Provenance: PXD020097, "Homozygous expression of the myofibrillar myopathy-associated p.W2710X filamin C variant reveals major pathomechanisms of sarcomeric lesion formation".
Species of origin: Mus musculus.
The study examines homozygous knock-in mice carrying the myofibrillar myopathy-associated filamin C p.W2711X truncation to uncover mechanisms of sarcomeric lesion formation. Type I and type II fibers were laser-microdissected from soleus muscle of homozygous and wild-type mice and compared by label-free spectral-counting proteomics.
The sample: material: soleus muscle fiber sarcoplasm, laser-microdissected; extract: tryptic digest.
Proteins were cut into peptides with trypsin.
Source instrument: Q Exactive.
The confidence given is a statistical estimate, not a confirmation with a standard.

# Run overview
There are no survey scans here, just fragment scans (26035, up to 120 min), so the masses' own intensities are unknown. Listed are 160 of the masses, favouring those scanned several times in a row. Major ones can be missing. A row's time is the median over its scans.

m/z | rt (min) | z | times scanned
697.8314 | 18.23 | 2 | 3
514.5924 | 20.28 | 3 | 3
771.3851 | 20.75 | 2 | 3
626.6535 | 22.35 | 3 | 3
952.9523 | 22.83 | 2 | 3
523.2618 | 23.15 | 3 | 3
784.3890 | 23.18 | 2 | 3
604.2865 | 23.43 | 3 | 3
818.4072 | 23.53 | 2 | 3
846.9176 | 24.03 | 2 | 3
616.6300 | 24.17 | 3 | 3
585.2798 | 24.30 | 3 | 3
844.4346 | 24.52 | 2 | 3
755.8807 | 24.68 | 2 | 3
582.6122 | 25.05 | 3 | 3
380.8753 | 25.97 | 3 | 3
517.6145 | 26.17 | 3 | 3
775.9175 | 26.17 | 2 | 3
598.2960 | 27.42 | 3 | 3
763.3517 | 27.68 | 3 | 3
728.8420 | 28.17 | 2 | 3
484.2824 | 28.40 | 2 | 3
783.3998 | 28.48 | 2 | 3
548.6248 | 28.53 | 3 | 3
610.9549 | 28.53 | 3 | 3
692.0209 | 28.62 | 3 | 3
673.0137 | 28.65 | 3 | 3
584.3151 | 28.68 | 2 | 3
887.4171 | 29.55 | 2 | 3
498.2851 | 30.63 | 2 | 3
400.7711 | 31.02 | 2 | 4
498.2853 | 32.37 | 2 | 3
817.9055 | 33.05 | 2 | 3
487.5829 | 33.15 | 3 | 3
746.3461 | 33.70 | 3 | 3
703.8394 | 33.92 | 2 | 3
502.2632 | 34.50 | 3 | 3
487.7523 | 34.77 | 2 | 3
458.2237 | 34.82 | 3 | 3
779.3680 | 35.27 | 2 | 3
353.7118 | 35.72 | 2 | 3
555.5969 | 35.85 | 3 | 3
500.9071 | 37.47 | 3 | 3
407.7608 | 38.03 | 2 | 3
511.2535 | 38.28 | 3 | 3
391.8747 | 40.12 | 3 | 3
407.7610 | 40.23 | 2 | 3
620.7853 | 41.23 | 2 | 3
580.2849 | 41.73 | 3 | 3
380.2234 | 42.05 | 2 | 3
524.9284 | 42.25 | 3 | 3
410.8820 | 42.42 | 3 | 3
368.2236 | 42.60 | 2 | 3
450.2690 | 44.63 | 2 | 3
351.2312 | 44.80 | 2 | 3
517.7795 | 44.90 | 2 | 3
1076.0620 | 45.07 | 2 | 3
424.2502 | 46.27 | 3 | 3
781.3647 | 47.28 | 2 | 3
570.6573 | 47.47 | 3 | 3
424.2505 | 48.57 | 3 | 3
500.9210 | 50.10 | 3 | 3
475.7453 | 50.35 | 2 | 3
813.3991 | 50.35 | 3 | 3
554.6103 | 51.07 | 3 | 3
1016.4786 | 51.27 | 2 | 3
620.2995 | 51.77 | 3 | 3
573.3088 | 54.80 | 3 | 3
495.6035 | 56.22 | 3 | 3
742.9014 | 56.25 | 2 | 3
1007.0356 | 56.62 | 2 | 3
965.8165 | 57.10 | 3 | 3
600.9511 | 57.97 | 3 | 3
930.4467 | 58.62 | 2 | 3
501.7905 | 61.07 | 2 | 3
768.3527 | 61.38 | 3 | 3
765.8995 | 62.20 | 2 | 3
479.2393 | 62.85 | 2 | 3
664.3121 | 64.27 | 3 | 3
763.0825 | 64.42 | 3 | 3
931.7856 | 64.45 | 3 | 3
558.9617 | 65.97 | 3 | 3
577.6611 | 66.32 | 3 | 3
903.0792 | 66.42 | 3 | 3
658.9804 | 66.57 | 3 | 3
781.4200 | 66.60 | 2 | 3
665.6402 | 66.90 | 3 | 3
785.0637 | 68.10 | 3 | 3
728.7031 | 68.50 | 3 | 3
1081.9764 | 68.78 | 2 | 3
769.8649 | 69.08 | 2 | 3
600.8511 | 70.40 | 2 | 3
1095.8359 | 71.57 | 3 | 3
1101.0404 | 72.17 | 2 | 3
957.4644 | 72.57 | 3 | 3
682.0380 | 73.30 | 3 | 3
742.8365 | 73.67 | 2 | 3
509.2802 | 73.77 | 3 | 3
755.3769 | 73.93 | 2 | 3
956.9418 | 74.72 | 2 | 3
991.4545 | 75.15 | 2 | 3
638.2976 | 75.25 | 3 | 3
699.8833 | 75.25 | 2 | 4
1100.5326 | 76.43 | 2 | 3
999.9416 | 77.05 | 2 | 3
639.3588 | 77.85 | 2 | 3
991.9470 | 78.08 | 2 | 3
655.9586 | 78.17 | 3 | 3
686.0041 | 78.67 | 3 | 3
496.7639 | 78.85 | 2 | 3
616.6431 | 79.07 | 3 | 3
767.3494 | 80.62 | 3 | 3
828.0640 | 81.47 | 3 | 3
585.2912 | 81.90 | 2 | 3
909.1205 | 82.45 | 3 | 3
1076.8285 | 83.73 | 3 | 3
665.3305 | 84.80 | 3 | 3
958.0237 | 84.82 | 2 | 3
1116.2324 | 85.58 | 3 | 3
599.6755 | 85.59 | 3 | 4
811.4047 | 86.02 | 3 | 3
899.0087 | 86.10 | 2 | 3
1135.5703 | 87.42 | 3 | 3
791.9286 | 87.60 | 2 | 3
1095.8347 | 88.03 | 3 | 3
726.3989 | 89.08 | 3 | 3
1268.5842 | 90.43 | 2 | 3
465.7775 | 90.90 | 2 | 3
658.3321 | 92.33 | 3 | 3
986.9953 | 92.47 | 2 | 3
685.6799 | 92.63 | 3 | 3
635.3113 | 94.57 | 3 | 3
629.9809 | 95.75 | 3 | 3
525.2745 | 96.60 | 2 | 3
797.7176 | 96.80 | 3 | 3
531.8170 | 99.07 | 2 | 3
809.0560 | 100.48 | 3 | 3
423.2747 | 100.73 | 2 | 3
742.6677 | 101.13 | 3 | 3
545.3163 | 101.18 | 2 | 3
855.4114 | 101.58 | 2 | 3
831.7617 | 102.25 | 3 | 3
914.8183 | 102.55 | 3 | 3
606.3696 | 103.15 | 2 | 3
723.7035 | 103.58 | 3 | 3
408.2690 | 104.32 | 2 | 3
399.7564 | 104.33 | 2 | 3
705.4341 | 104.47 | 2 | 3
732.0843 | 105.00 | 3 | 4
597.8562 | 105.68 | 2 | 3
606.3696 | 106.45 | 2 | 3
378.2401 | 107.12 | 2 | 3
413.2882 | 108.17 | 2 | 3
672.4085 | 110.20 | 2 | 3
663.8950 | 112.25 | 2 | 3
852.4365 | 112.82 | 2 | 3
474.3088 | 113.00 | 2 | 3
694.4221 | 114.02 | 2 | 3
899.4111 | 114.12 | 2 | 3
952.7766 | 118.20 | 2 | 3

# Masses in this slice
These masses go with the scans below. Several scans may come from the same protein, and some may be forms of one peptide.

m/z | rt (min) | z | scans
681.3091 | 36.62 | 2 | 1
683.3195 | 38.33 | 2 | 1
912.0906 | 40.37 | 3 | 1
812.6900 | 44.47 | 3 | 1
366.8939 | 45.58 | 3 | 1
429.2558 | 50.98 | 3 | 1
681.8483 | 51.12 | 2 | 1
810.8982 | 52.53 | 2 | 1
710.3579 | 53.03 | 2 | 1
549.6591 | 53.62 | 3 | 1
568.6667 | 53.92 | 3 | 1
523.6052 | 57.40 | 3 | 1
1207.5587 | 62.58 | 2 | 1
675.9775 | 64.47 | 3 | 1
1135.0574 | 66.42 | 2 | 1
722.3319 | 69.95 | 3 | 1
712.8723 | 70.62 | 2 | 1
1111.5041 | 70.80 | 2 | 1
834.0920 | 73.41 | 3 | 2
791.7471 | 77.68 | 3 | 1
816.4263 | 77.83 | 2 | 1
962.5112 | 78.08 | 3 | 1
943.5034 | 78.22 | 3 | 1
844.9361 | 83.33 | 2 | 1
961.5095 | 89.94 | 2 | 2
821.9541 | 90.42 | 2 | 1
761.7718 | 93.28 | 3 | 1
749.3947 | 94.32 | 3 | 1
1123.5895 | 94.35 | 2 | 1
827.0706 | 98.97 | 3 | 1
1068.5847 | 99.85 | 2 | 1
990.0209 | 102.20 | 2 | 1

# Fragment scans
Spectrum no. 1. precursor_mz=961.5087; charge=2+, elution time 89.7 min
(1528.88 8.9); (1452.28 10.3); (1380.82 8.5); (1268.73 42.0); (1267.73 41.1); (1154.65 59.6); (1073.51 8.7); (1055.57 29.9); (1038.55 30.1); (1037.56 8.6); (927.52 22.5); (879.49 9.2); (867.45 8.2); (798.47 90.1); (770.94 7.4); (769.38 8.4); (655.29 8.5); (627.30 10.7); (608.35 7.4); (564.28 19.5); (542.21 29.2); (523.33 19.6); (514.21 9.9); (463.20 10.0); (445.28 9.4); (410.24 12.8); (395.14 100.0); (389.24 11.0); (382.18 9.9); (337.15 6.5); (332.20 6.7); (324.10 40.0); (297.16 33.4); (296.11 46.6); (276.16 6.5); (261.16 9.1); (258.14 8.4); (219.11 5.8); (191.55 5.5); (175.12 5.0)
Call: C[+57.0215]YAFLLVQEPAQIIEK (near certain)
Source protein: Titin (Ttn, A2ASS6)
Annotated peaks:
219.11  AF internal
258.14  y2-H2O
261.16  FL internal
276.16  y2
296.11  a2
297.16  PAQ internal
324.10  b2
332.20  AFL internal
382.18  YAF internal
389.24  y3
395.14  b3
410.24  PAQI internal
445.28  AFLL internal
514.21  a4
523.33  PAQII internal
542.21  b4
627.30  a5
655.29  b5
798.47  y7
867.45  b7
927.52  y8
1037.56  y9-H2O
1038.55  y9-NH3
1055.57  y9
1154.65  y10
1267.73  y11
1268.73  y11 M+1
1380.82  y12

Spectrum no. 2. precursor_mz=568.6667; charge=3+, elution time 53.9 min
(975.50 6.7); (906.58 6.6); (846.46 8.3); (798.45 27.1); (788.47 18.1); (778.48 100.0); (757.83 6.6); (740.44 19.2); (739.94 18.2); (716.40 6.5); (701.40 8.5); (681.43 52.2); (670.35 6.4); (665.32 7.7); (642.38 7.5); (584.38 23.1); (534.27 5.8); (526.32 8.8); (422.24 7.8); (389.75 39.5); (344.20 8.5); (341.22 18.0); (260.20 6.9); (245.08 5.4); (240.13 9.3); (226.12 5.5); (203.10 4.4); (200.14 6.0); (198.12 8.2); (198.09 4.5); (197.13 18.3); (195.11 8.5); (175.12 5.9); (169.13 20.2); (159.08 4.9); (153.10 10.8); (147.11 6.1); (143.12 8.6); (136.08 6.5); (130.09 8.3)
Call: [+57.0215]-APPVFTQKPPPVGALK (very likely)
Source protein: Titin (Ttn, A2ASS6)
Annotated peaks:
130.09  y1-NH3
147.11  y1
169.13  PV-CO internal
195.11  PP internal
197.13  PV internal
198.12  a2
226.12  b2
260.20  y2
341.22  y7++
344.20  PVF internal
389.75  y8++
422.24  b4
584.38  y6
670.35  b6
681.43  y7
701.40  PVFTQK internal
739.94  y14++
740.44  y14++ M+1
778.48  y8
788.47  y15++
906.58  y9

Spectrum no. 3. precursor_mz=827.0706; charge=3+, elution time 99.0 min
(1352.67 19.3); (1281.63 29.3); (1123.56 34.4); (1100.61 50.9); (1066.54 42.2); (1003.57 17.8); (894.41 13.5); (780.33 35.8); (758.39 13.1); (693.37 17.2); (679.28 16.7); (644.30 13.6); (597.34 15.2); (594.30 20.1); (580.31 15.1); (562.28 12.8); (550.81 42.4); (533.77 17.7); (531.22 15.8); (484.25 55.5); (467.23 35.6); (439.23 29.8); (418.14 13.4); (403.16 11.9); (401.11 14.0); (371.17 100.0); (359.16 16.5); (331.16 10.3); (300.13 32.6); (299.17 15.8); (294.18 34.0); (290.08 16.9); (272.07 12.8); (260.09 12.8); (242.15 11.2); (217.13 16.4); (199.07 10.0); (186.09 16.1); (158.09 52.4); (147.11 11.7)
Call: [+57.0215]-GANALLQC[+57.0215]EIAGTGPFEVNWFK (likely)
Source protein: Titin (Ttn, A2ASS6), if the peptide is right
Annotated peaks:
147.11  y1
158.09  a2
186.09  b2
242.15  LQ internal
272.07  C[+57.0215]E-H2O internal
290.08  C[+57.0215]E internal
294.18  y2
299.17  NAL internal
300.13  b3
371.17  b4
403.16  C[+57.0215]EI internal
418.14  QC[+57.0215]E internal
467.23  b5-NH3
484.25  b5
531.22  LQC[+57.0215]E internal
533.77  y8++
562.28  y9++
580.31  b6-NH3
594.30  y4
597.34  b6
693.37  y5
1066.54  y8
1123.56  y9
1281.63  y11
1352.67  y12

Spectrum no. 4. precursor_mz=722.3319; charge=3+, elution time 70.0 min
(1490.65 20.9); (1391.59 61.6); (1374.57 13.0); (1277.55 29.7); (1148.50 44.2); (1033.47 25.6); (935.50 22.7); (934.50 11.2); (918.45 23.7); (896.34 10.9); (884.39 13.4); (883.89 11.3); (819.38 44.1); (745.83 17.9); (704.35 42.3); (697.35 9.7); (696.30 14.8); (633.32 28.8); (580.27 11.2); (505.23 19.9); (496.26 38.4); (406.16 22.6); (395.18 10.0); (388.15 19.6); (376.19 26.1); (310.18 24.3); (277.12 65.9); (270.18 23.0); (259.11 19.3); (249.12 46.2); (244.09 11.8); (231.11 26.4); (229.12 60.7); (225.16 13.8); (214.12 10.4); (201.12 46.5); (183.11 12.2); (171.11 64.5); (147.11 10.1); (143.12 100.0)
Call: AVVEFEVNEDDVDAHWYK (near certain)
Source protein: Titin (Ttn, A2ASS6)
Annotated peaks:
143.12  a2
147.11  y1
171.11  b2
201.12  VE-CO internal
214.12  VN internal
229.12  VE internal
244.09  NE internal
249.12  EF-CO internal
259.11  EF-H2O internal
270.18  b3
277.12  EF internal
310.18  y2
376.19  VEF internal
388.15  EFE-H2O internal
395.18  AHW internal
406.16  EFE internal
496.26  y3
505.23  VEFE internal
633.32  y4
696.30  y11++
704.35  y5
745.83  y12++
819.38  y6
883.89  y14++
884.39  y14++ M+1
918.45  y7
1033.47  y8
1148.50  y9
1277.55  y10
1374.57  y11-NH3
1391.59  y11
1490.65  y12

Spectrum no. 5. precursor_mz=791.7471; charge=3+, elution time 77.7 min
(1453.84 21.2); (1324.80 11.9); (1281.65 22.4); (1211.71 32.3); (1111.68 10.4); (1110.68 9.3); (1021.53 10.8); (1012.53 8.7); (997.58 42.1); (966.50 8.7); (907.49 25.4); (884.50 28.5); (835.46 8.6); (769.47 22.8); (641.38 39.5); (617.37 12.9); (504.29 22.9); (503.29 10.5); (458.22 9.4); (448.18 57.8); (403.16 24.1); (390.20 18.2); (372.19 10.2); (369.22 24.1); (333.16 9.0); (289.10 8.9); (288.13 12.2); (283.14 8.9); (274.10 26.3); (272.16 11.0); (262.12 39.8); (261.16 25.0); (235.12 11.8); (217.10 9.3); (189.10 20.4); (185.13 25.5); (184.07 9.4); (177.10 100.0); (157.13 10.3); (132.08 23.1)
Call: [+57.0215]-FGADIC[+57.0215]QAELTIIDKPHFIK (likely)
Source protein: Titin (Ttn, A2ASS6), if the peptide is right
Annotated peaks:
177.10  a1
235.12  PH internal
262.12  b2
289.10  C[+57.0215]Q internal
333.16  b3
448.18  b4
641.38  y5
769.47  y6
884.50  y7
997.58  y8
1012.53  y17-NH3++
1110.68  y9
1111.68  y9 M+1
1211.71  y10
1324.80  y11
1453.84  y12

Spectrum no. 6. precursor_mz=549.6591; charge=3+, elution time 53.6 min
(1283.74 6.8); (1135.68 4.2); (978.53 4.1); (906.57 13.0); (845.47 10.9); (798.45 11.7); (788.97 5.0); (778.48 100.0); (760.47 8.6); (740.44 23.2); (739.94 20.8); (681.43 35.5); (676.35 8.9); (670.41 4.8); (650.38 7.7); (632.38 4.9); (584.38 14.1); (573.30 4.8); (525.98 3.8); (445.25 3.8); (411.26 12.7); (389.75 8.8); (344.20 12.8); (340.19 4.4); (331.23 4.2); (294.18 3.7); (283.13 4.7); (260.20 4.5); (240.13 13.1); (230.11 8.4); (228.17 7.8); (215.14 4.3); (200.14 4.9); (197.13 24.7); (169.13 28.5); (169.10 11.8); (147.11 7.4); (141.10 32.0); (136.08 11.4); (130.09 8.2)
Relative to scan 2, this peptide measures about 57.02 Da lighter. Shared peaks include that scan's y1, y2, y6, y7, y8, y8++, y9 and y14++. Moved by the same mass: that scan's b2 to 169.10.
Call: APPVFTQKPPPVGALK (near certain)
Source protein: Titin (Ttn, A2ASS6)
Annotated peaks:
130.09  y1-NH3
141.10  a2
147.11  y1
169.10  b2
169.13  PV-CO internal
197.13  PV internal
230.11  TQ internal
260.20  y2
294.18  PPV internal
331.23  y3
344.20  PVF internal
389.75  y8++
445.25  PVFT internal
525.98  y15+++
573.30  PVFTQ internal
584.38  y6
681.43  y7
739.94  y14++
740.44  y14++ M+1
778.48  y8
906.57  y9
1135.68  y11

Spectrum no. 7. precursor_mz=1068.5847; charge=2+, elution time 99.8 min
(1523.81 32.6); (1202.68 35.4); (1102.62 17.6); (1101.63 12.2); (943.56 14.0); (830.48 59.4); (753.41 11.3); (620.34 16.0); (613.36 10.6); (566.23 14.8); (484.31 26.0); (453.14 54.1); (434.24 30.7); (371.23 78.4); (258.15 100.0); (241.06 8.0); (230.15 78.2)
Call: [+57.0215]-SIILEGTYTGTLPISVTWK (likely)
Source protein: Titin (Ttn, A2ASS6), if the peptide is right
Annotated peaks:
230.15  a2
258.15  b2
371.23  b3
434.24  y3
484.31  b4
613.36  b5
620.34  y5
753.41  b7-H2O
830.48  y7
943.56  y8
1101.63  y10
1202.68  y11
1523.81  y14

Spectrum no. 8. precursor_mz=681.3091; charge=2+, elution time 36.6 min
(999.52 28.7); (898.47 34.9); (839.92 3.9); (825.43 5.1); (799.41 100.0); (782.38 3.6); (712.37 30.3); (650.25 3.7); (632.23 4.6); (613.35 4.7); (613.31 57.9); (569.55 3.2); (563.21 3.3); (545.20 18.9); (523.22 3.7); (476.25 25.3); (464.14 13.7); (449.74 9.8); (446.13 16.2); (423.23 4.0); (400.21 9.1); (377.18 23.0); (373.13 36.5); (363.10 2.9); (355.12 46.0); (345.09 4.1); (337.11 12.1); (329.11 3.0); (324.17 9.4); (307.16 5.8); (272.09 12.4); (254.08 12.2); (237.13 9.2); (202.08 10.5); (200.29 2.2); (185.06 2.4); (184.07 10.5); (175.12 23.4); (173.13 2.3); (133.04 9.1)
Call: [+27.9949]-SSC[+57.0215]TVSVHVSDR (very likely)
Source protein: Titin (Ttn, A2ASS6)
Annotated peaks:
133.04  Imm-C(cam)
175.12  y1
185.06  b2-H2O
237.13  VH internal
324.17  SVH internal
345.09  b3-H2O
363.10  b3
377.18  y3
400.21  y7++
423.23  VSVH internal
446.13  b4-H2O
449.74  y8++
464.14  b4
476.25  y4
545.20  b5-H2O
563.21  b5
613.31  y5
632.23  b6-H2O
650.25  b6
712.37  y6
782.38  y7-NH3
799.41  y7
898.47  y8
999.52  y9

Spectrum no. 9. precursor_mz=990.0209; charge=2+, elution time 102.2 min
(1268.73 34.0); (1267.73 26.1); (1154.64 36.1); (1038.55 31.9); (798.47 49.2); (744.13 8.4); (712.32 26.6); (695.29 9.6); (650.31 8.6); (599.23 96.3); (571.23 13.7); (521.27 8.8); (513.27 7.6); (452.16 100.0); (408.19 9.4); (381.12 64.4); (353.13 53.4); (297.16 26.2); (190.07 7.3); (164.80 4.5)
Call: [+57.0215]-C[+57.0215]YAFLLVQEPAQIIEK (toss-up)
Source protein: Titin (Ttn, A2ASS6), if the peptide is right
Annotated peaks:
190.07  a1
297.16  PAQ internal
353.13  a2
381.12  b2
452.16  b3
571.23  a4
599.23  b4
712.32  b5
798.47  y7
1038.55  y9-NH3
1154.64  y10
1267.73  y11
1268.73  y11 M+1

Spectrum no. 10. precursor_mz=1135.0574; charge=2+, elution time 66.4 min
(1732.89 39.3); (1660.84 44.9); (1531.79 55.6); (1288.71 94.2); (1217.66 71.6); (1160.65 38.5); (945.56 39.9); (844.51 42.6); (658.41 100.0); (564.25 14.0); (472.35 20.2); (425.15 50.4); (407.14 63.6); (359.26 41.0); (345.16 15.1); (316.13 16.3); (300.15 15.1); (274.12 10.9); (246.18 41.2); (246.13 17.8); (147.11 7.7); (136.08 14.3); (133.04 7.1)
Call: YTC[+57.0215]LAENEAGSQTSVGELIVK (near certain)
Source protein: Titin (Ttn, A2ASS6)
Annotated peaks:
133.04  Imm-C(cam)
136.08  Imm-Y
147.11  y1
246.13  C[+57.0215]L-CO internal
246.18  y2
274.12  C[+57.0215]L internal
300.15  GEL internal
345.16  C[+57.0215]LA internal
359.26  y3
407.14  b3-H2O
425.15  b3
472.35  y4
658.41  y6
844.51  y8
945.56  y9
1160.65  y11
1217.66  y12
1288.71  y13
1531.79  y15
1660.84  y16

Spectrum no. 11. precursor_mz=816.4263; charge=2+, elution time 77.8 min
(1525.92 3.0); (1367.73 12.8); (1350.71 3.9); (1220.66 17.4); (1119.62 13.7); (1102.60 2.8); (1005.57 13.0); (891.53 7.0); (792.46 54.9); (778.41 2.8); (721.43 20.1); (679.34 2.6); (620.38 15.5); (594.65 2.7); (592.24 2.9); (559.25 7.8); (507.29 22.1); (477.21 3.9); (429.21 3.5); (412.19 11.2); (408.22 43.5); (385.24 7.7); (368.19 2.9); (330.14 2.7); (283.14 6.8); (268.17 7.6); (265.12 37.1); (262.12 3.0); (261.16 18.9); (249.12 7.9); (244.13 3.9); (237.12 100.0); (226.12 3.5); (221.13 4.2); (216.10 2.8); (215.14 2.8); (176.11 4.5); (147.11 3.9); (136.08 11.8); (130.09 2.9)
Call: TYFTNNVATLVFNK (near certain)
Source protein: Titin (Ttn, A2ASS6)
Annotated peaks:
130.09  y1-NH3
136.08  Imm-Y
147.11  y1
215.14  TL internal
216.10  TN internal
221.13  FT-CO internal
237.12  a2
244.13  y2-NH3
249.12  FT internal
261.16  y2
262.12  FN internal
265.12  b2
330.14  TNN internal
385.24  VATL internal
408.22  y3
412.19  b3
429.21  TNNV internal
477.21  FTNN internal
507.29  y4
620.38  y5
721.43  y6
792.46  y7
891.53  y8
1005.57  y9
1102.60  y10-NH3
1119.62  y10
1220.66  y11
1350.71  y12-NH3
1367.73  y12

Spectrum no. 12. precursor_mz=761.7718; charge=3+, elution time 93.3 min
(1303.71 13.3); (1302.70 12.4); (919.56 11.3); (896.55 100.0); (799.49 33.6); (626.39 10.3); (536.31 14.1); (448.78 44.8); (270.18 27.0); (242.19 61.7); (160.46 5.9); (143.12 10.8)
Call: [+57.0215]-VIVKEPPVFSSFPPIVETLK (long shot)
Source protein: Titin (Ttn, A2ASS6), if the peptide is right
Annotated peaks:
242.19  a2
270.18  b2
448.78  y8++
536.31  PPIVE internal
626.39  b5
799.49  y7
896.55  y8
919.56  b8

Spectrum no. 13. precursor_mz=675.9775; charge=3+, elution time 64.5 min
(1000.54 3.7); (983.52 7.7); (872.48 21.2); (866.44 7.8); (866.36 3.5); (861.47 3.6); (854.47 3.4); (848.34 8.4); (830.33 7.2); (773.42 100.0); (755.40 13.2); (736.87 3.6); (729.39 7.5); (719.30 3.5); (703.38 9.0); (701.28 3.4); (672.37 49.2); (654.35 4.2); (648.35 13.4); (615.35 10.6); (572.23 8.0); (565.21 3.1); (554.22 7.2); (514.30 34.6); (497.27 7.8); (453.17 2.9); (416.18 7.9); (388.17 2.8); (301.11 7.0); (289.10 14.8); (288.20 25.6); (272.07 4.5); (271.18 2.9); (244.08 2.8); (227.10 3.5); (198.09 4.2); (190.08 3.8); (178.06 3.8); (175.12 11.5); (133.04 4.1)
Call: N[+0.9840]GQSTTFEC[+57.0215]QVTGTPEIR (near certain)
Source protein: Titin (Ttn, A2ASS6)
Annotated peaks:
133.04  Imm-C(cam)
175.12  y1
227.10  PE internal
271.18  y2-NH3
288.20  y2
289.10  C[+57.0215]Q internal
301.11  b3
388.17  C[+57.0215]QV internal
497.27  y4-NH3
514.30  y4
565.21  FEC[+57.0215]Q internal
572.23  b6-H2O
615.35  y5
654.35  y6-H2O
672.37  y6
719.30  b7-H2O
755.40  y7-H2O
773.42  y7
848.34  b8-H2O
854.47  y8-H2O
866.36  b8
872.48  y8
983.52  y9-NH3
1000.54  y9

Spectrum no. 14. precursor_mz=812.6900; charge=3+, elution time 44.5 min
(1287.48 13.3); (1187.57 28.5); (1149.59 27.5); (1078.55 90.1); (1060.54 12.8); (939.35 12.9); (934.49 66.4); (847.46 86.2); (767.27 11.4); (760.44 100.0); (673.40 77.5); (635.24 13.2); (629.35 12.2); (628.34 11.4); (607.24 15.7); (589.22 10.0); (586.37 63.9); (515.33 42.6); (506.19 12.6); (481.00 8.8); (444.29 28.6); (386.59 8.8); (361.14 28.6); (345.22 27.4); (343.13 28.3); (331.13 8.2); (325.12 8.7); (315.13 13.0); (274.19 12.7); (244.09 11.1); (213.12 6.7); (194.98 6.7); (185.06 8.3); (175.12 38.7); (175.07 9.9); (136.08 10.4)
Call: DSGTYTC[+57.0215]TASNEAGSSSSSAAVAVR (near certain)
Source protein: Titin (Ttn, A2ASS6)
Annotated peaks:
136.08  Imm-Y
175.07  a2
175.12  y1
185.06  b2-H2O
244.09  NE internal
274.19  y2
315.13  NEA internal
331.13  SNE internal
343.13  b4-H2O
345.22  y3
361.14  b4
444.29  y4
506.19  b5-H2O
515.33  y5
586.37  y6
607.24  b6-H2O
673.40  y7
760.44  y8
767.27  b7-H2O
847.46  y9
934.49  y10
939.35  b9-H2O
1060.54  y12-H2O
1078.55  y12
1149.59  y13
1287.48  b12

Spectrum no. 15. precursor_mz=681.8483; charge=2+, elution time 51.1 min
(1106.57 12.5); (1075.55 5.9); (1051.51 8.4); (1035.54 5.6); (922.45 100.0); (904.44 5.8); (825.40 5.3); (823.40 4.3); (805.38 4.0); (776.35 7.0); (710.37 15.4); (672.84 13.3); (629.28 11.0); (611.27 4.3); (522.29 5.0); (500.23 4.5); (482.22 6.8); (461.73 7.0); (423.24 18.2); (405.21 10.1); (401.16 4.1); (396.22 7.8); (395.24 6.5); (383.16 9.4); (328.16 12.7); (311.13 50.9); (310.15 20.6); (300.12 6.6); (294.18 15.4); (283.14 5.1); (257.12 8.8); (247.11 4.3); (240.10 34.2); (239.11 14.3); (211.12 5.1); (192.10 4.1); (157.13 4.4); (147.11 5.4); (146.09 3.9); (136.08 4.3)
Call: QQAIPDSTVEFK (near certain)
Source protein: Titin (Ttn, A2ASS6)
Annotated peaks:
147.11  y1
239.11  b2-H2O
240.10  b2-NH3
257.12  b2
294.18  y2
300.12  PDS internal
310.15  b3-H2O
311.13  b3-NH3
328.16  b3
401.16  PDST internal
405.21  y3-H2O
423.24  b4-H2O
461.73  y8++
500.23  PDSTV internal
522.29  y4
629.28  PDSTVE internal
672.84  precursor-H2O++
710.37  y6
823.40  b8-H2O
825.40  y7
904.44  y8-H2O
922.45  y8
1035.54  y9
1051.51  b10-H2O
1106.57  y10

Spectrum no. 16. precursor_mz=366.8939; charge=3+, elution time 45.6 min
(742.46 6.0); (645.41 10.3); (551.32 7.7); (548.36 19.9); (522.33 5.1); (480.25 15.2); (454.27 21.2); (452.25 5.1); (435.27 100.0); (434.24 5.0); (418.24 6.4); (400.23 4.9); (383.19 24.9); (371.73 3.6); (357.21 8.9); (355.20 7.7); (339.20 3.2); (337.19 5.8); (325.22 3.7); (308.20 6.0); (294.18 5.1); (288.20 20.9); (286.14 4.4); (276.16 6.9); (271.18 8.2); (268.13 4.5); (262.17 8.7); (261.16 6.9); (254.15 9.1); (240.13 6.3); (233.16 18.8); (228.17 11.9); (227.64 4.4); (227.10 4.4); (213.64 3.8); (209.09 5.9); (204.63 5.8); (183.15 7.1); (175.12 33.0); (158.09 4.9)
Call: VKEPPIFIR (near certain)
Source protein: Titin (Ttn, A2ASS6)
Annotated peaks:
158.09  y1-NH3
175.12  y1
209.09  EP-H2O internal
227.10  EP internal
227.64  b4++
228.17  b2
233.16  IF-CO internal
261.16  IF internal
271.18  y2-NH3
276.16  b5++
288.20  y2
308.20  PPI internal
337.19  KEP-H2O internal
339.20  b3-H2O
355.20  KEP internal
357.21  b3
371.73  y6++
418.24  y3-NH3
435.27  y3
452.25  KEPP internal
454.27  b4
548.36  y4
551.32  b5
645.41  y5
742.46  y6

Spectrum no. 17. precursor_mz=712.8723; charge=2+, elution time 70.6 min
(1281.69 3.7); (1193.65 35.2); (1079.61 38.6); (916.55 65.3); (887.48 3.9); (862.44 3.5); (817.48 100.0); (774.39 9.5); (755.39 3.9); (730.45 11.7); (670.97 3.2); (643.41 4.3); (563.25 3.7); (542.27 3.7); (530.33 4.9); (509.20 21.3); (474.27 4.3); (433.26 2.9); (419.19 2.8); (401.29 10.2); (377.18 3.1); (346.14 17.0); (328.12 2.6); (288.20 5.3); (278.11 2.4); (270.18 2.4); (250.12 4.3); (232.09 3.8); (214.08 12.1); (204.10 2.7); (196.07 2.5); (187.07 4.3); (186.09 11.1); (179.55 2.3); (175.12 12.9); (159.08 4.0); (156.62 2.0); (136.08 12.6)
Call: [+57.0215]-SSNYVSSLEILR (likely)
Source protein: Titin (Ttn, A2ASS6), if the peptide is right
Annotated peaks:
136.08  Imm-Y
175.12  y1
204.10  a2
214.08  b2-H2O
232.09  b2
250.12  NY-CO internal
278.11  NY internal
288.20  y2
328.12  b3-H2O
346.14  b3
377.18  NYV internal
401.29  y3
509.20  b4
530.33  y4
643.41  y5
730.45  y6
817.48  y7
916.55  y8
1079.61  y9
1193.65  y10

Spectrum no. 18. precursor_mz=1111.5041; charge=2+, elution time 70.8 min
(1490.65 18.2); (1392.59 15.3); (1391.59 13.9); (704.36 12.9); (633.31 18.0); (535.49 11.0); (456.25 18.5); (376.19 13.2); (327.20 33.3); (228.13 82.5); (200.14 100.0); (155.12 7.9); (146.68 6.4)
Call: [+57.0215]-AVVEFEVNEDDVDAHWYK (toss-up)
Source protein: Titin (Ttn, A2ASS6), if the peptide is right
Annotated peaks:
200.14  a2
228.13  b2
327.20  b3
376.19  VEF internal
456.25  b4
633.31  y4
704.36  y5
1391.59  y11
1392.59  y11 M+1
1490.65  y12

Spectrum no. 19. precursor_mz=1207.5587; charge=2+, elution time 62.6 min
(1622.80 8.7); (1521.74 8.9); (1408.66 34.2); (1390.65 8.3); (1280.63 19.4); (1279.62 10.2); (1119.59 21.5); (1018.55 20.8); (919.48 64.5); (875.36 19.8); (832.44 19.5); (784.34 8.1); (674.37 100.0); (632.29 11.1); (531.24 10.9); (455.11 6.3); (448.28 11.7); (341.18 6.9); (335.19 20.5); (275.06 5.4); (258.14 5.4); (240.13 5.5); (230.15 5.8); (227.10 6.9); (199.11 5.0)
Call: [+57.0215]-VTTGDTC[+57.0215]TLEC[+57.0215]TVSGTPELSTK (likely)
Source protein: Titin (Ttn, A2ASS6), if the peptide is right
Annotated peaks:
199.11  TP internal
227.10  PE internal
230.15  a2
240.13  b2-H2O
258.14  b2
335.19  y3
341.18  b3-H2O
448.28  y4
531.24  b5
632.29  b6
674.37  y6
832.44  y8
875.36  b8-H2O
919.48  y9
1018.55  y10
1119.59  y11
1279.62  y12
1390.65  y13-H2O
1408.66  y13
1521.74  y14
1622.80  y15

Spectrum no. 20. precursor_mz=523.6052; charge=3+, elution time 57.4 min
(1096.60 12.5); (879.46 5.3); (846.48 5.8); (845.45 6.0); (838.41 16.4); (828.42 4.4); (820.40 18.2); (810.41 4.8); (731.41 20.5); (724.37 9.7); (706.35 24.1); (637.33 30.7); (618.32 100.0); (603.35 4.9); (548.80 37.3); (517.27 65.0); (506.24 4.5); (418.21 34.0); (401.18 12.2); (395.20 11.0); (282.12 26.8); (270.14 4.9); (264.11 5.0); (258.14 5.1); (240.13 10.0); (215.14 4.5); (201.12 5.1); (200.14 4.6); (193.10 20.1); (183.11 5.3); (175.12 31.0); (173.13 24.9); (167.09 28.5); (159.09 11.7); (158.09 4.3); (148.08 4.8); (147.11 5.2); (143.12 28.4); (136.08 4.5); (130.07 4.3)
Call: H[+57.0215]SLELSNLTVQDR (toss-up); [+57.0215]-HSLELSNLTVQDR (long shot)
The peaks do not settle the modification site.
Source protein: Titin (Ttn, A2ASS6), if the peptide is right
Annotated peaks for the first candidate:
158.09  y1-NH3
167.09  a1
173.13  SL-CO internal
175.12  y1
183.11  SL-H2O internal
201.12  SL internal
215.14  LT internal
264.11  b2-H2O
282.12  b2
395.20  b3
401.18  y3-NH3
418.21  y3
506.24  b4-H2O
517.27  y4
618.32  y5
637.33  b5
706.35  b6-H2O
724.37  b6
731.41  y6
810.41  a7
820.40  b7-H2O
828.42  y7-NH3
838.41  b7
845.45  y7

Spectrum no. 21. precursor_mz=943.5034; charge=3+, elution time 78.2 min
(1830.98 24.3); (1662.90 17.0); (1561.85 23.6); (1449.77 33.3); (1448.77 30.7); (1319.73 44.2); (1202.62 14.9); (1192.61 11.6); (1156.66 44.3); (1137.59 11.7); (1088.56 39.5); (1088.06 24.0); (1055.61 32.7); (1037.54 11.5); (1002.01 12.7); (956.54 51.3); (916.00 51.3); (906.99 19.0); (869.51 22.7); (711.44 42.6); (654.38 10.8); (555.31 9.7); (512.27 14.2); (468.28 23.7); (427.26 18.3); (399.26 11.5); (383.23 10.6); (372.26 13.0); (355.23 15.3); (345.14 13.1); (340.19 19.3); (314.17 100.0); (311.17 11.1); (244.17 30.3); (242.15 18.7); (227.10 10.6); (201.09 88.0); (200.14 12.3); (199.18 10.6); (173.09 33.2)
Call: AELIQVTAGDPATLEYTVSGTPELKPK (near certain)
Source protein: Titin (Ttn, A2ASS6)
Annotated peaks:
173.09  a2
201.09  b2
227.10  PE internal
242.15  IQ internal
244.17  y2
314.17  b3
340.19  PEL internal
345.14  TAGD internal
355.23  y3-NH3
372.26  y3
383.23  PATL internal
399.26  a4
427.26  b4
468.28  PELK internal
512.27  PATLE internal
555.31  b5
654.38  b6
711.44  y6
869.51  y8
906.99  y17-H2O++
916.00  y17++
956.54  y9
1002.01  y19++
1037.54  y20++
1055.61  y10
1088.06  y21++
1088.56  y21++ M+1
1137.59  y22++
1156.66  y11
1192.61  y23-H2O++
1319.73  y12
1448.77  y13
1449.77  y13 M+1
1561.85  y14
1662.90  y15
1830.98  y17

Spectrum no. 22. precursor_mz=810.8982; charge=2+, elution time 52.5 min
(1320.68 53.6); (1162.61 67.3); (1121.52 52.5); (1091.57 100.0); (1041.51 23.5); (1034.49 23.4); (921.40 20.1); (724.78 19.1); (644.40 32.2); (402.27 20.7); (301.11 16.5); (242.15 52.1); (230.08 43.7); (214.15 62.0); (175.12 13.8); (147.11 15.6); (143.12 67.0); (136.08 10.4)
Call: NDAGTASC[+57.0215]SIELK[+27.9949]VK (very likely)
Source protein: Titin (Ttn, A2ASS6)
Annotated peaks:
147.11  y1
230.08  b2
301.11  b3
402.27  y3
644.40  y5
1091.57  y9
1162.61  y10
1320.68  y12

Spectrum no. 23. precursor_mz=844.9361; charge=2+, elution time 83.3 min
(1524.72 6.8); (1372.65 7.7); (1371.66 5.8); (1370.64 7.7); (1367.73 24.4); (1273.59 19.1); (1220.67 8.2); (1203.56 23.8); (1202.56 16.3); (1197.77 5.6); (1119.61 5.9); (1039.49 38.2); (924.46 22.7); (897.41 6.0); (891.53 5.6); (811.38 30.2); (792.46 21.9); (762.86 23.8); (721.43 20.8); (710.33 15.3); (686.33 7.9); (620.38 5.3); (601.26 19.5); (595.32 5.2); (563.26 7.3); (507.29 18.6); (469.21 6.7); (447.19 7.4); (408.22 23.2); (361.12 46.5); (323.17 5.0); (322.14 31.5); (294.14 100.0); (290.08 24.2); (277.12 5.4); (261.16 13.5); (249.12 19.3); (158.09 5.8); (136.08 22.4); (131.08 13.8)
Against scan 11, this peptide measures about 57.02 Da heavier. Shared peaks include that scan's y4, y5, y6, y7, y8, y10, y11 and y12. Moved by the same mass: that scan's b2 to 322.14, b3 to 469.21.
Call: [+57.0215]-TYFTNNVATLVFNK (likely)
Source protein: Titin (Ttn, A2ASS6), if the peptide is right
Annotated peaks:
131.08  a1
136.08  Imm-Y
249.12  FT internal
261.16  y2
294.14  a2
322.14  b2
408.22  y3
469.21  b3
507.29  y4
620.38  y5
721.43  y6
792.46  y7
891.53  y8
897.41  b7
1119.61  y10
1220.67  y11
1367.73  y12

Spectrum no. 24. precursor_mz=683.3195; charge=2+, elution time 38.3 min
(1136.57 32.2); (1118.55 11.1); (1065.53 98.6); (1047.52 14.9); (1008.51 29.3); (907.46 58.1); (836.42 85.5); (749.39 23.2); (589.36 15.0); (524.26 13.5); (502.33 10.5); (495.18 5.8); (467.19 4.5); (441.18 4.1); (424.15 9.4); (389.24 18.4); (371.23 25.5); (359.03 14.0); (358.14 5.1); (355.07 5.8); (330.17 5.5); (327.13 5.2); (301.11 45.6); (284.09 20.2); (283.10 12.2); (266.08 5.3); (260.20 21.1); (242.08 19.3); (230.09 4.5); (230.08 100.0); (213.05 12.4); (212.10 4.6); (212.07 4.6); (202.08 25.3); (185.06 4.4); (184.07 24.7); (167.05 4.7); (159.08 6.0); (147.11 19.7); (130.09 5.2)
Against scan 22, this peptide measures about 255.16 Da lighter. The peaks in common include that scan's b2, b3 and y1. Shifted by that mass: scan 22's y5 to 389.24 (y3 here), y9 to 836.42 (y7 here), y10 to 907.46 (y8 here), y12 to 1065.53 (y10 here).
Call: NDAGTASC[+57.0215]SIELK (near certain)
Source protein: Titin (Ttn, A2ASS6)
Annotated peaks:
130.09  y1-NH3
147.11  y1
159.08  GT internal
202.08  a2
212.07  b2-H2O
213.05  b2-NH3
230.08  b2
260.20  y2
283.10  b3-H2O
284.09  b3-NH3
301.11  b3
330.17  SIE internal
358.14  b4
371.23  y3-H2O
389.24  y3
441.18  b5-H2O
502.33  y4
524.26  y10-H2O++
589.36  y5
749.39  y6
836.42  y7
907.46  y8
1008.51  y9
1047.52  y10-H2O
1065.53  y10
1118.55  y11-H2O
1136.57  y11

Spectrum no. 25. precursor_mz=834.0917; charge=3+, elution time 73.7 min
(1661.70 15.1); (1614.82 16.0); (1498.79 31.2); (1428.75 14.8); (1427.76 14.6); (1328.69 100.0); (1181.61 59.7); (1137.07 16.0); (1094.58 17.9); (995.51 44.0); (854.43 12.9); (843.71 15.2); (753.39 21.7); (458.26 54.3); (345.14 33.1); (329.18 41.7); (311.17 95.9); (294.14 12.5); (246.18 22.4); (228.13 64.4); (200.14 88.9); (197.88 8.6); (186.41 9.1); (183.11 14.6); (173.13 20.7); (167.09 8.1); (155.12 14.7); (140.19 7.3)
Call: NLTVTETQDAVFSVELTH[+57.0215]PDVK (likely)
Source protein: Titin (Ttn, A2ASS6), if the peptide is right
Annotated peaks:
200.14  a2
228.13  b2
246.18  y2
311.17  b3-H2O
329.18  b3
345.14  TQD internal
458.26  y4
753.39  y6
995.51  y8
1094.58  y9
1137.07  y20++
1181.61  y10
1328.69  y11
1427.76  y12
1428.75  y12 M+1
1498.79  y13

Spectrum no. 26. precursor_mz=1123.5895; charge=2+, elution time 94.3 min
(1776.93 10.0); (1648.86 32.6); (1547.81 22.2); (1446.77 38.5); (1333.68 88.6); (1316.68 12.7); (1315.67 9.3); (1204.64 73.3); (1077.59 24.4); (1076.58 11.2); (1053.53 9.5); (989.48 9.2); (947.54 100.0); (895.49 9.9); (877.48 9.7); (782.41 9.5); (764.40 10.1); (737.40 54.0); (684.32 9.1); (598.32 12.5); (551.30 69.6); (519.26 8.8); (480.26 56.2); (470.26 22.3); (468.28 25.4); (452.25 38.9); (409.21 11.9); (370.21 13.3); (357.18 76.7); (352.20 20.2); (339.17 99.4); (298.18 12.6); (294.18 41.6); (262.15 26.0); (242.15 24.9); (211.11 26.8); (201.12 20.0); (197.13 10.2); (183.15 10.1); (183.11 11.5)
Call: EVQLQTTIEGAEPISVAWFK (near certain)
Source protein: Titin (Ttn, A2ASS6)
Annotated peaks:
201.12  a2
211.11  b2-H2O
242.15  QL internal
294.18  y2
298.18  PIS internal
339.17  b3-H2O
357.18  b3
370.21  QLQ internal
452.25  b4-H2O
468.28  PISVA internal
470.26  b4
480.26  y3
551.30  y4
598.32  b5
737.40  y6
782.41  b7-H2O
895.49  b8-H2O
947.54  y8
1076.58  y9
1204.64  y11
1315.67  y12-H2O
1316.68  y12-H2O M+1
1333.68  y12
1446.77  y13
1547.81  y14
1648.86  y15
1776.93  y16

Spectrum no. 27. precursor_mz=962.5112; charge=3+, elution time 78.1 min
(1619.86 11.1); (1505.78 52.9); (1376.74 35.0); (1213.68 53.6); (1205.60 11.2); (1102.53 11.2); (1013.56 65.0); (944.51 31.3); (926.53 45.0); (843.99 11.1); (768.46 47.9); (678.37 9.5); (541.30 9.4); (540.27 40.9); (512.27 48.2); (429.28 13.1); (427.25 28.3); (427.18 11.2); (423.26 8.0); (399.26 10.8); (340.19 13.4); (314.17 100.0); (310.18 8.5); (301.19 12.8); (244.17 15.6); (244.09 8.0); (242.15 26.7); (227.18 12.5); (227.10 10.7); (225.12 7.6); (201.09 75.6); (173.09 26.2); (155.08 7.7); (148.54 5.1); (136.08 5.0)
Call: AELIQVTAGDPATLEYTVSGTPELK[+57.0215]PK (long shot)
Source protein: Titin (Ttn, A2ASS6), if the peptide is right
Annotated peaks:
136.08  Imm-Y
173.09  a2
201.09  b2
227.10  PE internal
227.18  LI internal
242.15  IQ internal
244.09  AGD internal
244.17  y2
314.17  b3
340.19  PEL internal
399.26  a4
427.25  b4
429.28  y3
512.27  PATLE internal
768.46  y6
926.53  y8
944.51  y17++
1013.56  y9
1213.68  y11
1376.74  y12
1505.78  y13

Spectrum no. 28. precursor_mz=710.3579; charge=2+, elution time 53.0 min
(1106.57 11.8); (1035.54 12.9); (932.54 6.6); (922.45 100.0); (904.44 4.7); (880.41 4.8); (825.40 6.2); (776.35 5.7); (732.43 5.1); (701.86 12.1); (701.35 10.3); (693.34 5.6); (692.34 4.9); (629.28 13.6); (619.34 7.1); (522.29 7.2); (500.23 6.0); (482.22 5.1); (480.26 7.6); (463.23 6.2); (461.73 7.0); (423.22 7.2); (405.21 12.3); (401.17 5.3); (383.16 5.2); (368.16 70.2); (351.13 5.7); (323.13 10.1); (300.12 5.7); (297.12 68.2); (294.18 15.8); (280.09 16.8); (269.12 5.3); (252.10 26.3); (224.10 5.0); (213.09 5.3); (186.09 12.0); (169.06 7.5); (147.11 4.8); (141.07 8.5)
Compared with scan 15, the neutral mass is about 57.02 Da heavier. The peaks in common include that scan's y1, y2, y4, y7, y8, y8++, y9 and y10.
Call: [+57.0215]-QQAIPDSTVEFK (likely)
Source protein: Titin (Ttn, A2ASS6), if the peptide is right
Annotated peaks:
147.11  y1
186.09  b1
213.09  PD internal
294.18  y2
297.12  b2-NH3
300.12  PDS internal
368.16  b3-NH3
401.17  PDST internal
405.21  y3-H2O
423.22  y3
461.73  y8++
480.26  b4-H2O
500.23  PDSTV internal
522.29  y4
629.28  PDSTVE internal
692.34  b6-H2O
693.34  y6-NH3
701.35  precursor-H2O++
701.86  precursor-H2O++ M+1
825.40  y7
880.41  b8-H2O
904.44  y8-H2O
922.45  y8
1035.54  y9
1106.57  y10

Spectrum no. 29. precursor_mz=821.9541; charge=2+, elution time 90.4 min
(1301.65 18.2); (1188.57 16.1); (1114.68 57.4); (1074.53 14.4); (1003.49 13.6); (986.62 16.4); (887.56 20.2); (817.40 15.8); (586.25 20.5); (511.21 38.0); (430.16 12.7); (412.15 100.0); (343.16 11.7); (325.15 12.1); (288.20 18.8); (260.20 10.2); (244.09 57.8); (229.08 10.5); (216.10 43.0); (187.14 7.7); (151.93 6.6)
Call: [+27.9949]-AENSVGAVASSAVLVIK (toss-up)
Source protein: Titin (Ttn, A2ASS6), if the peptide is right
Annotated peaks:
216.10  EN-CO internal
229.08  b2
244.09  EN internal
260.20  y2
412.15  b4-H2O
430.16  b4
511.21  b5-H2O
586.25  b6
887.56  y9
986.62  y10
1114.68  y12

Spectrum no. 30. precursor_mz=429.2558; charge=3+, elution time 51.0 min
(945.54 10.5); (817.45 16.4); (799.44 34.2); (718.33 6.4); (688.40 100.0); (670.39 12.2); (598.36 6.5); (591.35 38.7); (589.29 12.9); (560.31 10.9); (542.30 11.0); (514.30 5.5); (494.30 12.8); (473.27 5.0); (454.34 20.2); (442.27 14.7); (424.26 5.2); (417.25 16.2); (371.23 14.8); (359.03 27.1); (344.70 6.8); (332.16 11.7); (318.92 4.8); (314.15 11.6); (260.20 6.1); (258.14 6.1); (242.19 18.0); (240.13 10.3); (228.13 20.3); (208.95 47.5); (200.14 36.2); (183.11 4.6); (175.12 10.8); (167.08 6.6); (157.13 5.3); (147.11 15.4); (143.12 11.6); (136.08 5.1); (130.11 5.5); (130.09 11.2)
Call: [+57.0215]-VALKEPPSFIK (likely)
Source protein: Titin (Ttn, A2ASS6), if the peptide is right
Annotated peaks:
130.09  y1-NH3
147.11  y1
200.14  a2
228.13  b2
240.13  KE-H2O internal
242.19  y2-H2O
258.14  KE internal
260.20  y2
314.15  PSF-H2O internal
332.16  PSF internal
344.70  y6++
371.23  LKE internal
442.27  ALKE internal
473.27  y8++
494.30  y4
542.30  PPSFI internal
591.35  y5
598.36  b5
670.39  y6-H2O
688.40  y6
799.44  y7-H2O
817.45  y7
945.54  y8

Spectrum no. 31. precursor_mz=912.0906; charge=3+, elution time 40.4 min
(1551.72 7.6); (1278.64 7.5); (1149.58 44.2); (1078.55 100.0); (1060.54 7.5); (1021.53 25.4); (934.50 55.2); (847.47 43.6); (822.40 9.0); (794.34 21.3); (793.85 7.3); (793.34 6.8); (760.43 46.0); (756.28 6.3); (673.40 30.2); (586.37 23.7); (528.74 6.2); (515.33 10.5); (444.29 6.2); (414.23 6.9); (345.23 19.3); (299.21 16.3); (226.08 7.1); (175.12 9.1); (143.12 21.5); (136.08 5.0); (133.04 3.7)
Relative to scan 14, the neutral mass is about 298.20 Da heavier. The peaks in common include scan 14's y5, y6, y7, y8, y9, y10, y12 and y13.
Call: [+57.0215]-LKDSGTYTC[+57.0215]TASNEAGSSSSSAAVAVR (likely)
Source protein: Titin (Ttn, A2ASS6), if the peptide is right
Annotated peaks:
133.04  Imm-C(cam)
136.08  Imm-Y
143.12  a1
175.12  y1
299.21  b2
345.23  y3
414.23  b3
444.29  y4
515.33  y5
586.37  y6
673.40  y7
760.43  y8
793.34  b14++
793.85  b14++ M+1
822.40  b7
847.47  y9
934.50  y10
1021.53  y11
1060.54  y12-H2O
1078.55  y12
1149.58  y13
1278.64  y14

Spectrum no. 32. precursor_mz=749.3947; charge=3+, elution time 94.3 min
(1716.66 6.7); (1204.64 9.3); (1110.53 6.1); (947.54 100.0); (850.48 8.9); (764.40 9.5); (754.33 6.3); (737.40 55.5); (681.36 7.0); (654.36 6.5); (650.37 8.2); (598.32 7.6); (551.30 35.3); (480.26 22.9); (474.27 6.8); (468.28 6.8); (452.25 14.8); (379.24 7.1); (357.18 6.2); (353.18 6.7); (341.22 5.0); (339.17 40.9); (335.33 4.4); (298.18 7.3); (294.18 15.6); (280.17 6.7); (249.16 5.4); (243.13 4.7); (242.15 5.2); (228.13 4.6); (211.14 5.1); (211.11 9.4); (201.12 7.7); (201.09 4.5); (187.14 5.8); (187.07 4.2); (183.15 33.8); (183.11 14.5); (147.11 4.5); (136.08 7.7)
The same neutral mass as scan 26, in a different charge state and at about the same time. Shared peaks include that scan's b3, b5, y2, y3, y4, y6, y8 and y11.
Call: EVQLQTTIEGAEPISVAWFK (near certain)
Source protein: Titin (Ttn, A2ASS6)
Annotated peaks:
147.11  y1
183.15  PI-CO internal
187.07  EG internal
201.09  AE internal
201.12  a2
211.11  b2-H2O
211.14  PI internal
228.13  VQ internal
242.15  QL internal
243.13  IE internal
280.17  PIS-H2O internal
294.18  y2
298.18  PIS internal
339.17  b3-H2O
341.22  VQL internal
357.18  b3
452.25  b4-H2O
468.28  PISVA internal
474.27  y8++
480.26  y3
551.30  y4
598.32  b5
650.37  y5
654.36  PISVAW internal
681.36  b6-H2O
737.40  y6
850.48  y7
947.54  y8
1204.64  y11

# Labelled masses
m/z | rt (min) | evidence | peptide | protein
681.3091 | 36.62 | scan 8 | [+27.9949]-SSC[+57.0215]TVSVHVSDR | Ttn
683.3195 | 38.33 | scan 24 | NDAGTASC[+57.0215]SIELK | Ttn
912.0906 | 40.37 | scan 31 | [+57.0215]-LKDSGTYTC[+57.0215]TASNEAGSSSSSAAVAVR (uncertain) | Ttn, if the peptide is right
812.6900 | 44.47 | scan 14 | DSGTYTC[+57.0215]TASNEAGSSSSSAAVAVR | Ttn
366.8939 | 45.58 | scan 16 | VKEPPIFIR | Ttn
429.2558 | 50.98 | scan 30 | [+57.0215]-VALKEPPSFIK (uncertain) | Ttn, if the peptide is right
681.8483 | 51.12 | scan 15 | QQAIPDSTVEFK | Ttn
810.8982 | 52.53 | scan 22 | NDAGTASC[+57.0215]SIELK[+27.9949]VK | Ttn
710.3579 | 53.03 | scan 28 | [+57.0215]-QQAIPDSTVEFK (uncertain) | Ttn, if the peptide is right
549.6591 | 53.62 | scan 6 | APPVFTQKPPPVGALK | Ttn
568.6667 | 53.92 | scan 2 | [+57.0215]-APPVFTQKPPPVGALK | Ttn
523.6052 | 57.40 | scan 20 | H[+57.0215]SLELSNLTVQDR (only a guess) | Ttn, if the peptide is right
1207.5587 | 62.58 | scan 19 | [+57.0215]-VTTGDTC[+57.0215]TLEC[+57.0215]TVSGTPELSTK (uncertain) | Ttn, if the peptide is right
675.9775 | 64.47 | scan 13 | N[+0.9840]GQSTTFEC[+57.0215]QVTGTPEIR | Ttn
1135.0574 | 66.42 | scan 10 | YTC[+57.0215]LAENEAGSQTSVGELIVK | Ttn
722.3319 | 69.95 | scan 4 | AVVEFEVNEDDVDAHWYK | Ttn
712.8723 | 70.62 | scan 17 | [+57.0215]-SSNYVSSLEILR (uncertain) | Ttn, if the peptide is right
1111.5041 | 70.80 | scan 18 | [+57.0215]-AVVEFEVNEDDVDAHWYK (only a guess) | Ttn, if the peptide is right
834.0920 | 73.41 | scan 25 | NLTVTETQDAVFSVELTH[+57.0215]PDVK (uncertain) | Ttn, if the peptide is right
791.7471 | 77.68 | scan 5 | [+57.0215]-FGADIC[+57.0215]QAELTIIDKPHFIK (uncertain) | Ttn, if the peptide is right
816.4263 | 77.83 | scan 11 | TYFTNNVATLVFNK | Ttn
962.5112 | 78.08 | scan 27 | AELIQVTAGDPATLEYTVSGTPELK[+57.0215]PK (only a guess) | Ttn, if the peptide is right
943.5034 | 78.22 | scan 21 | AELIQVTAGDPATLEYTVSGTPELKPK | Ttn
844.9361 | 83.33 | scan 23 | [+57.0215]-TYFTNNVATLVFNK (uncertain) | Ttn, if the peptide is right
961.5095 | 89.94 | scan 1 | C[+57.0215]YAFLLVQEPAQIIEK | Ttn
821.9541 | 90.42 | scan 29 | [+27.9949]-AENSVGAVASSAVLVIK (only a guess) | Ttn, if the peptide is right
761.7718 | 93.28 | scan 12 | [+57.0215]-VIVKEPPVFSSFPPIVETLK (only a guess) | Ttn, if the peptide is right
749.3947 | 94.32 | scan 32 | EVQLQTTIEGAEPISVAWFK | Ttn
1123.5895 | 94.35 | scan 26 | EVQLQTTIEGAEPISVAWFK | Ttn
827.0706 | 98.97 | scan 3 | [+57.0215]-GANALLQC[+57.0215]EIAGTGPFEVNWFK (uncertain) | Ttn, if the peptide is right
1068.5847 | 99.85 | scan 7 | [+57.0215]-SIILEGTYTGTLPISVTWK (uncertain) | Ttn, if the peptide is right
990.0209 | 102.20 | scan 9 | [+57.0215]-C[+57.0215]YAFLLVQEPAQIIEK (only a guess) | Ttn, if the peptide is right

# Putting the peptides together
- Scans 1, 2, 4, 6, 8, 10, 11, 13, 14, 15, 16, 21, 22, 24, 26 and 32: 14 peptides of Titin (Ttn, A2ASS6). These scans cover residues 3170-3187, 4598-4622, 4882-4902, 4911-4937, 5763-5780, 5826-5847, 6019-6034, 6227-6238, 7015-7028, 7344-7359, 7614-7625 and 8396-8415 of its 35213 residues. Scans 3, 5, 7, 9, 12, 17, 18, 19, 20, 23, 25, 27, 28, 29, 30 and 31 may belong here too.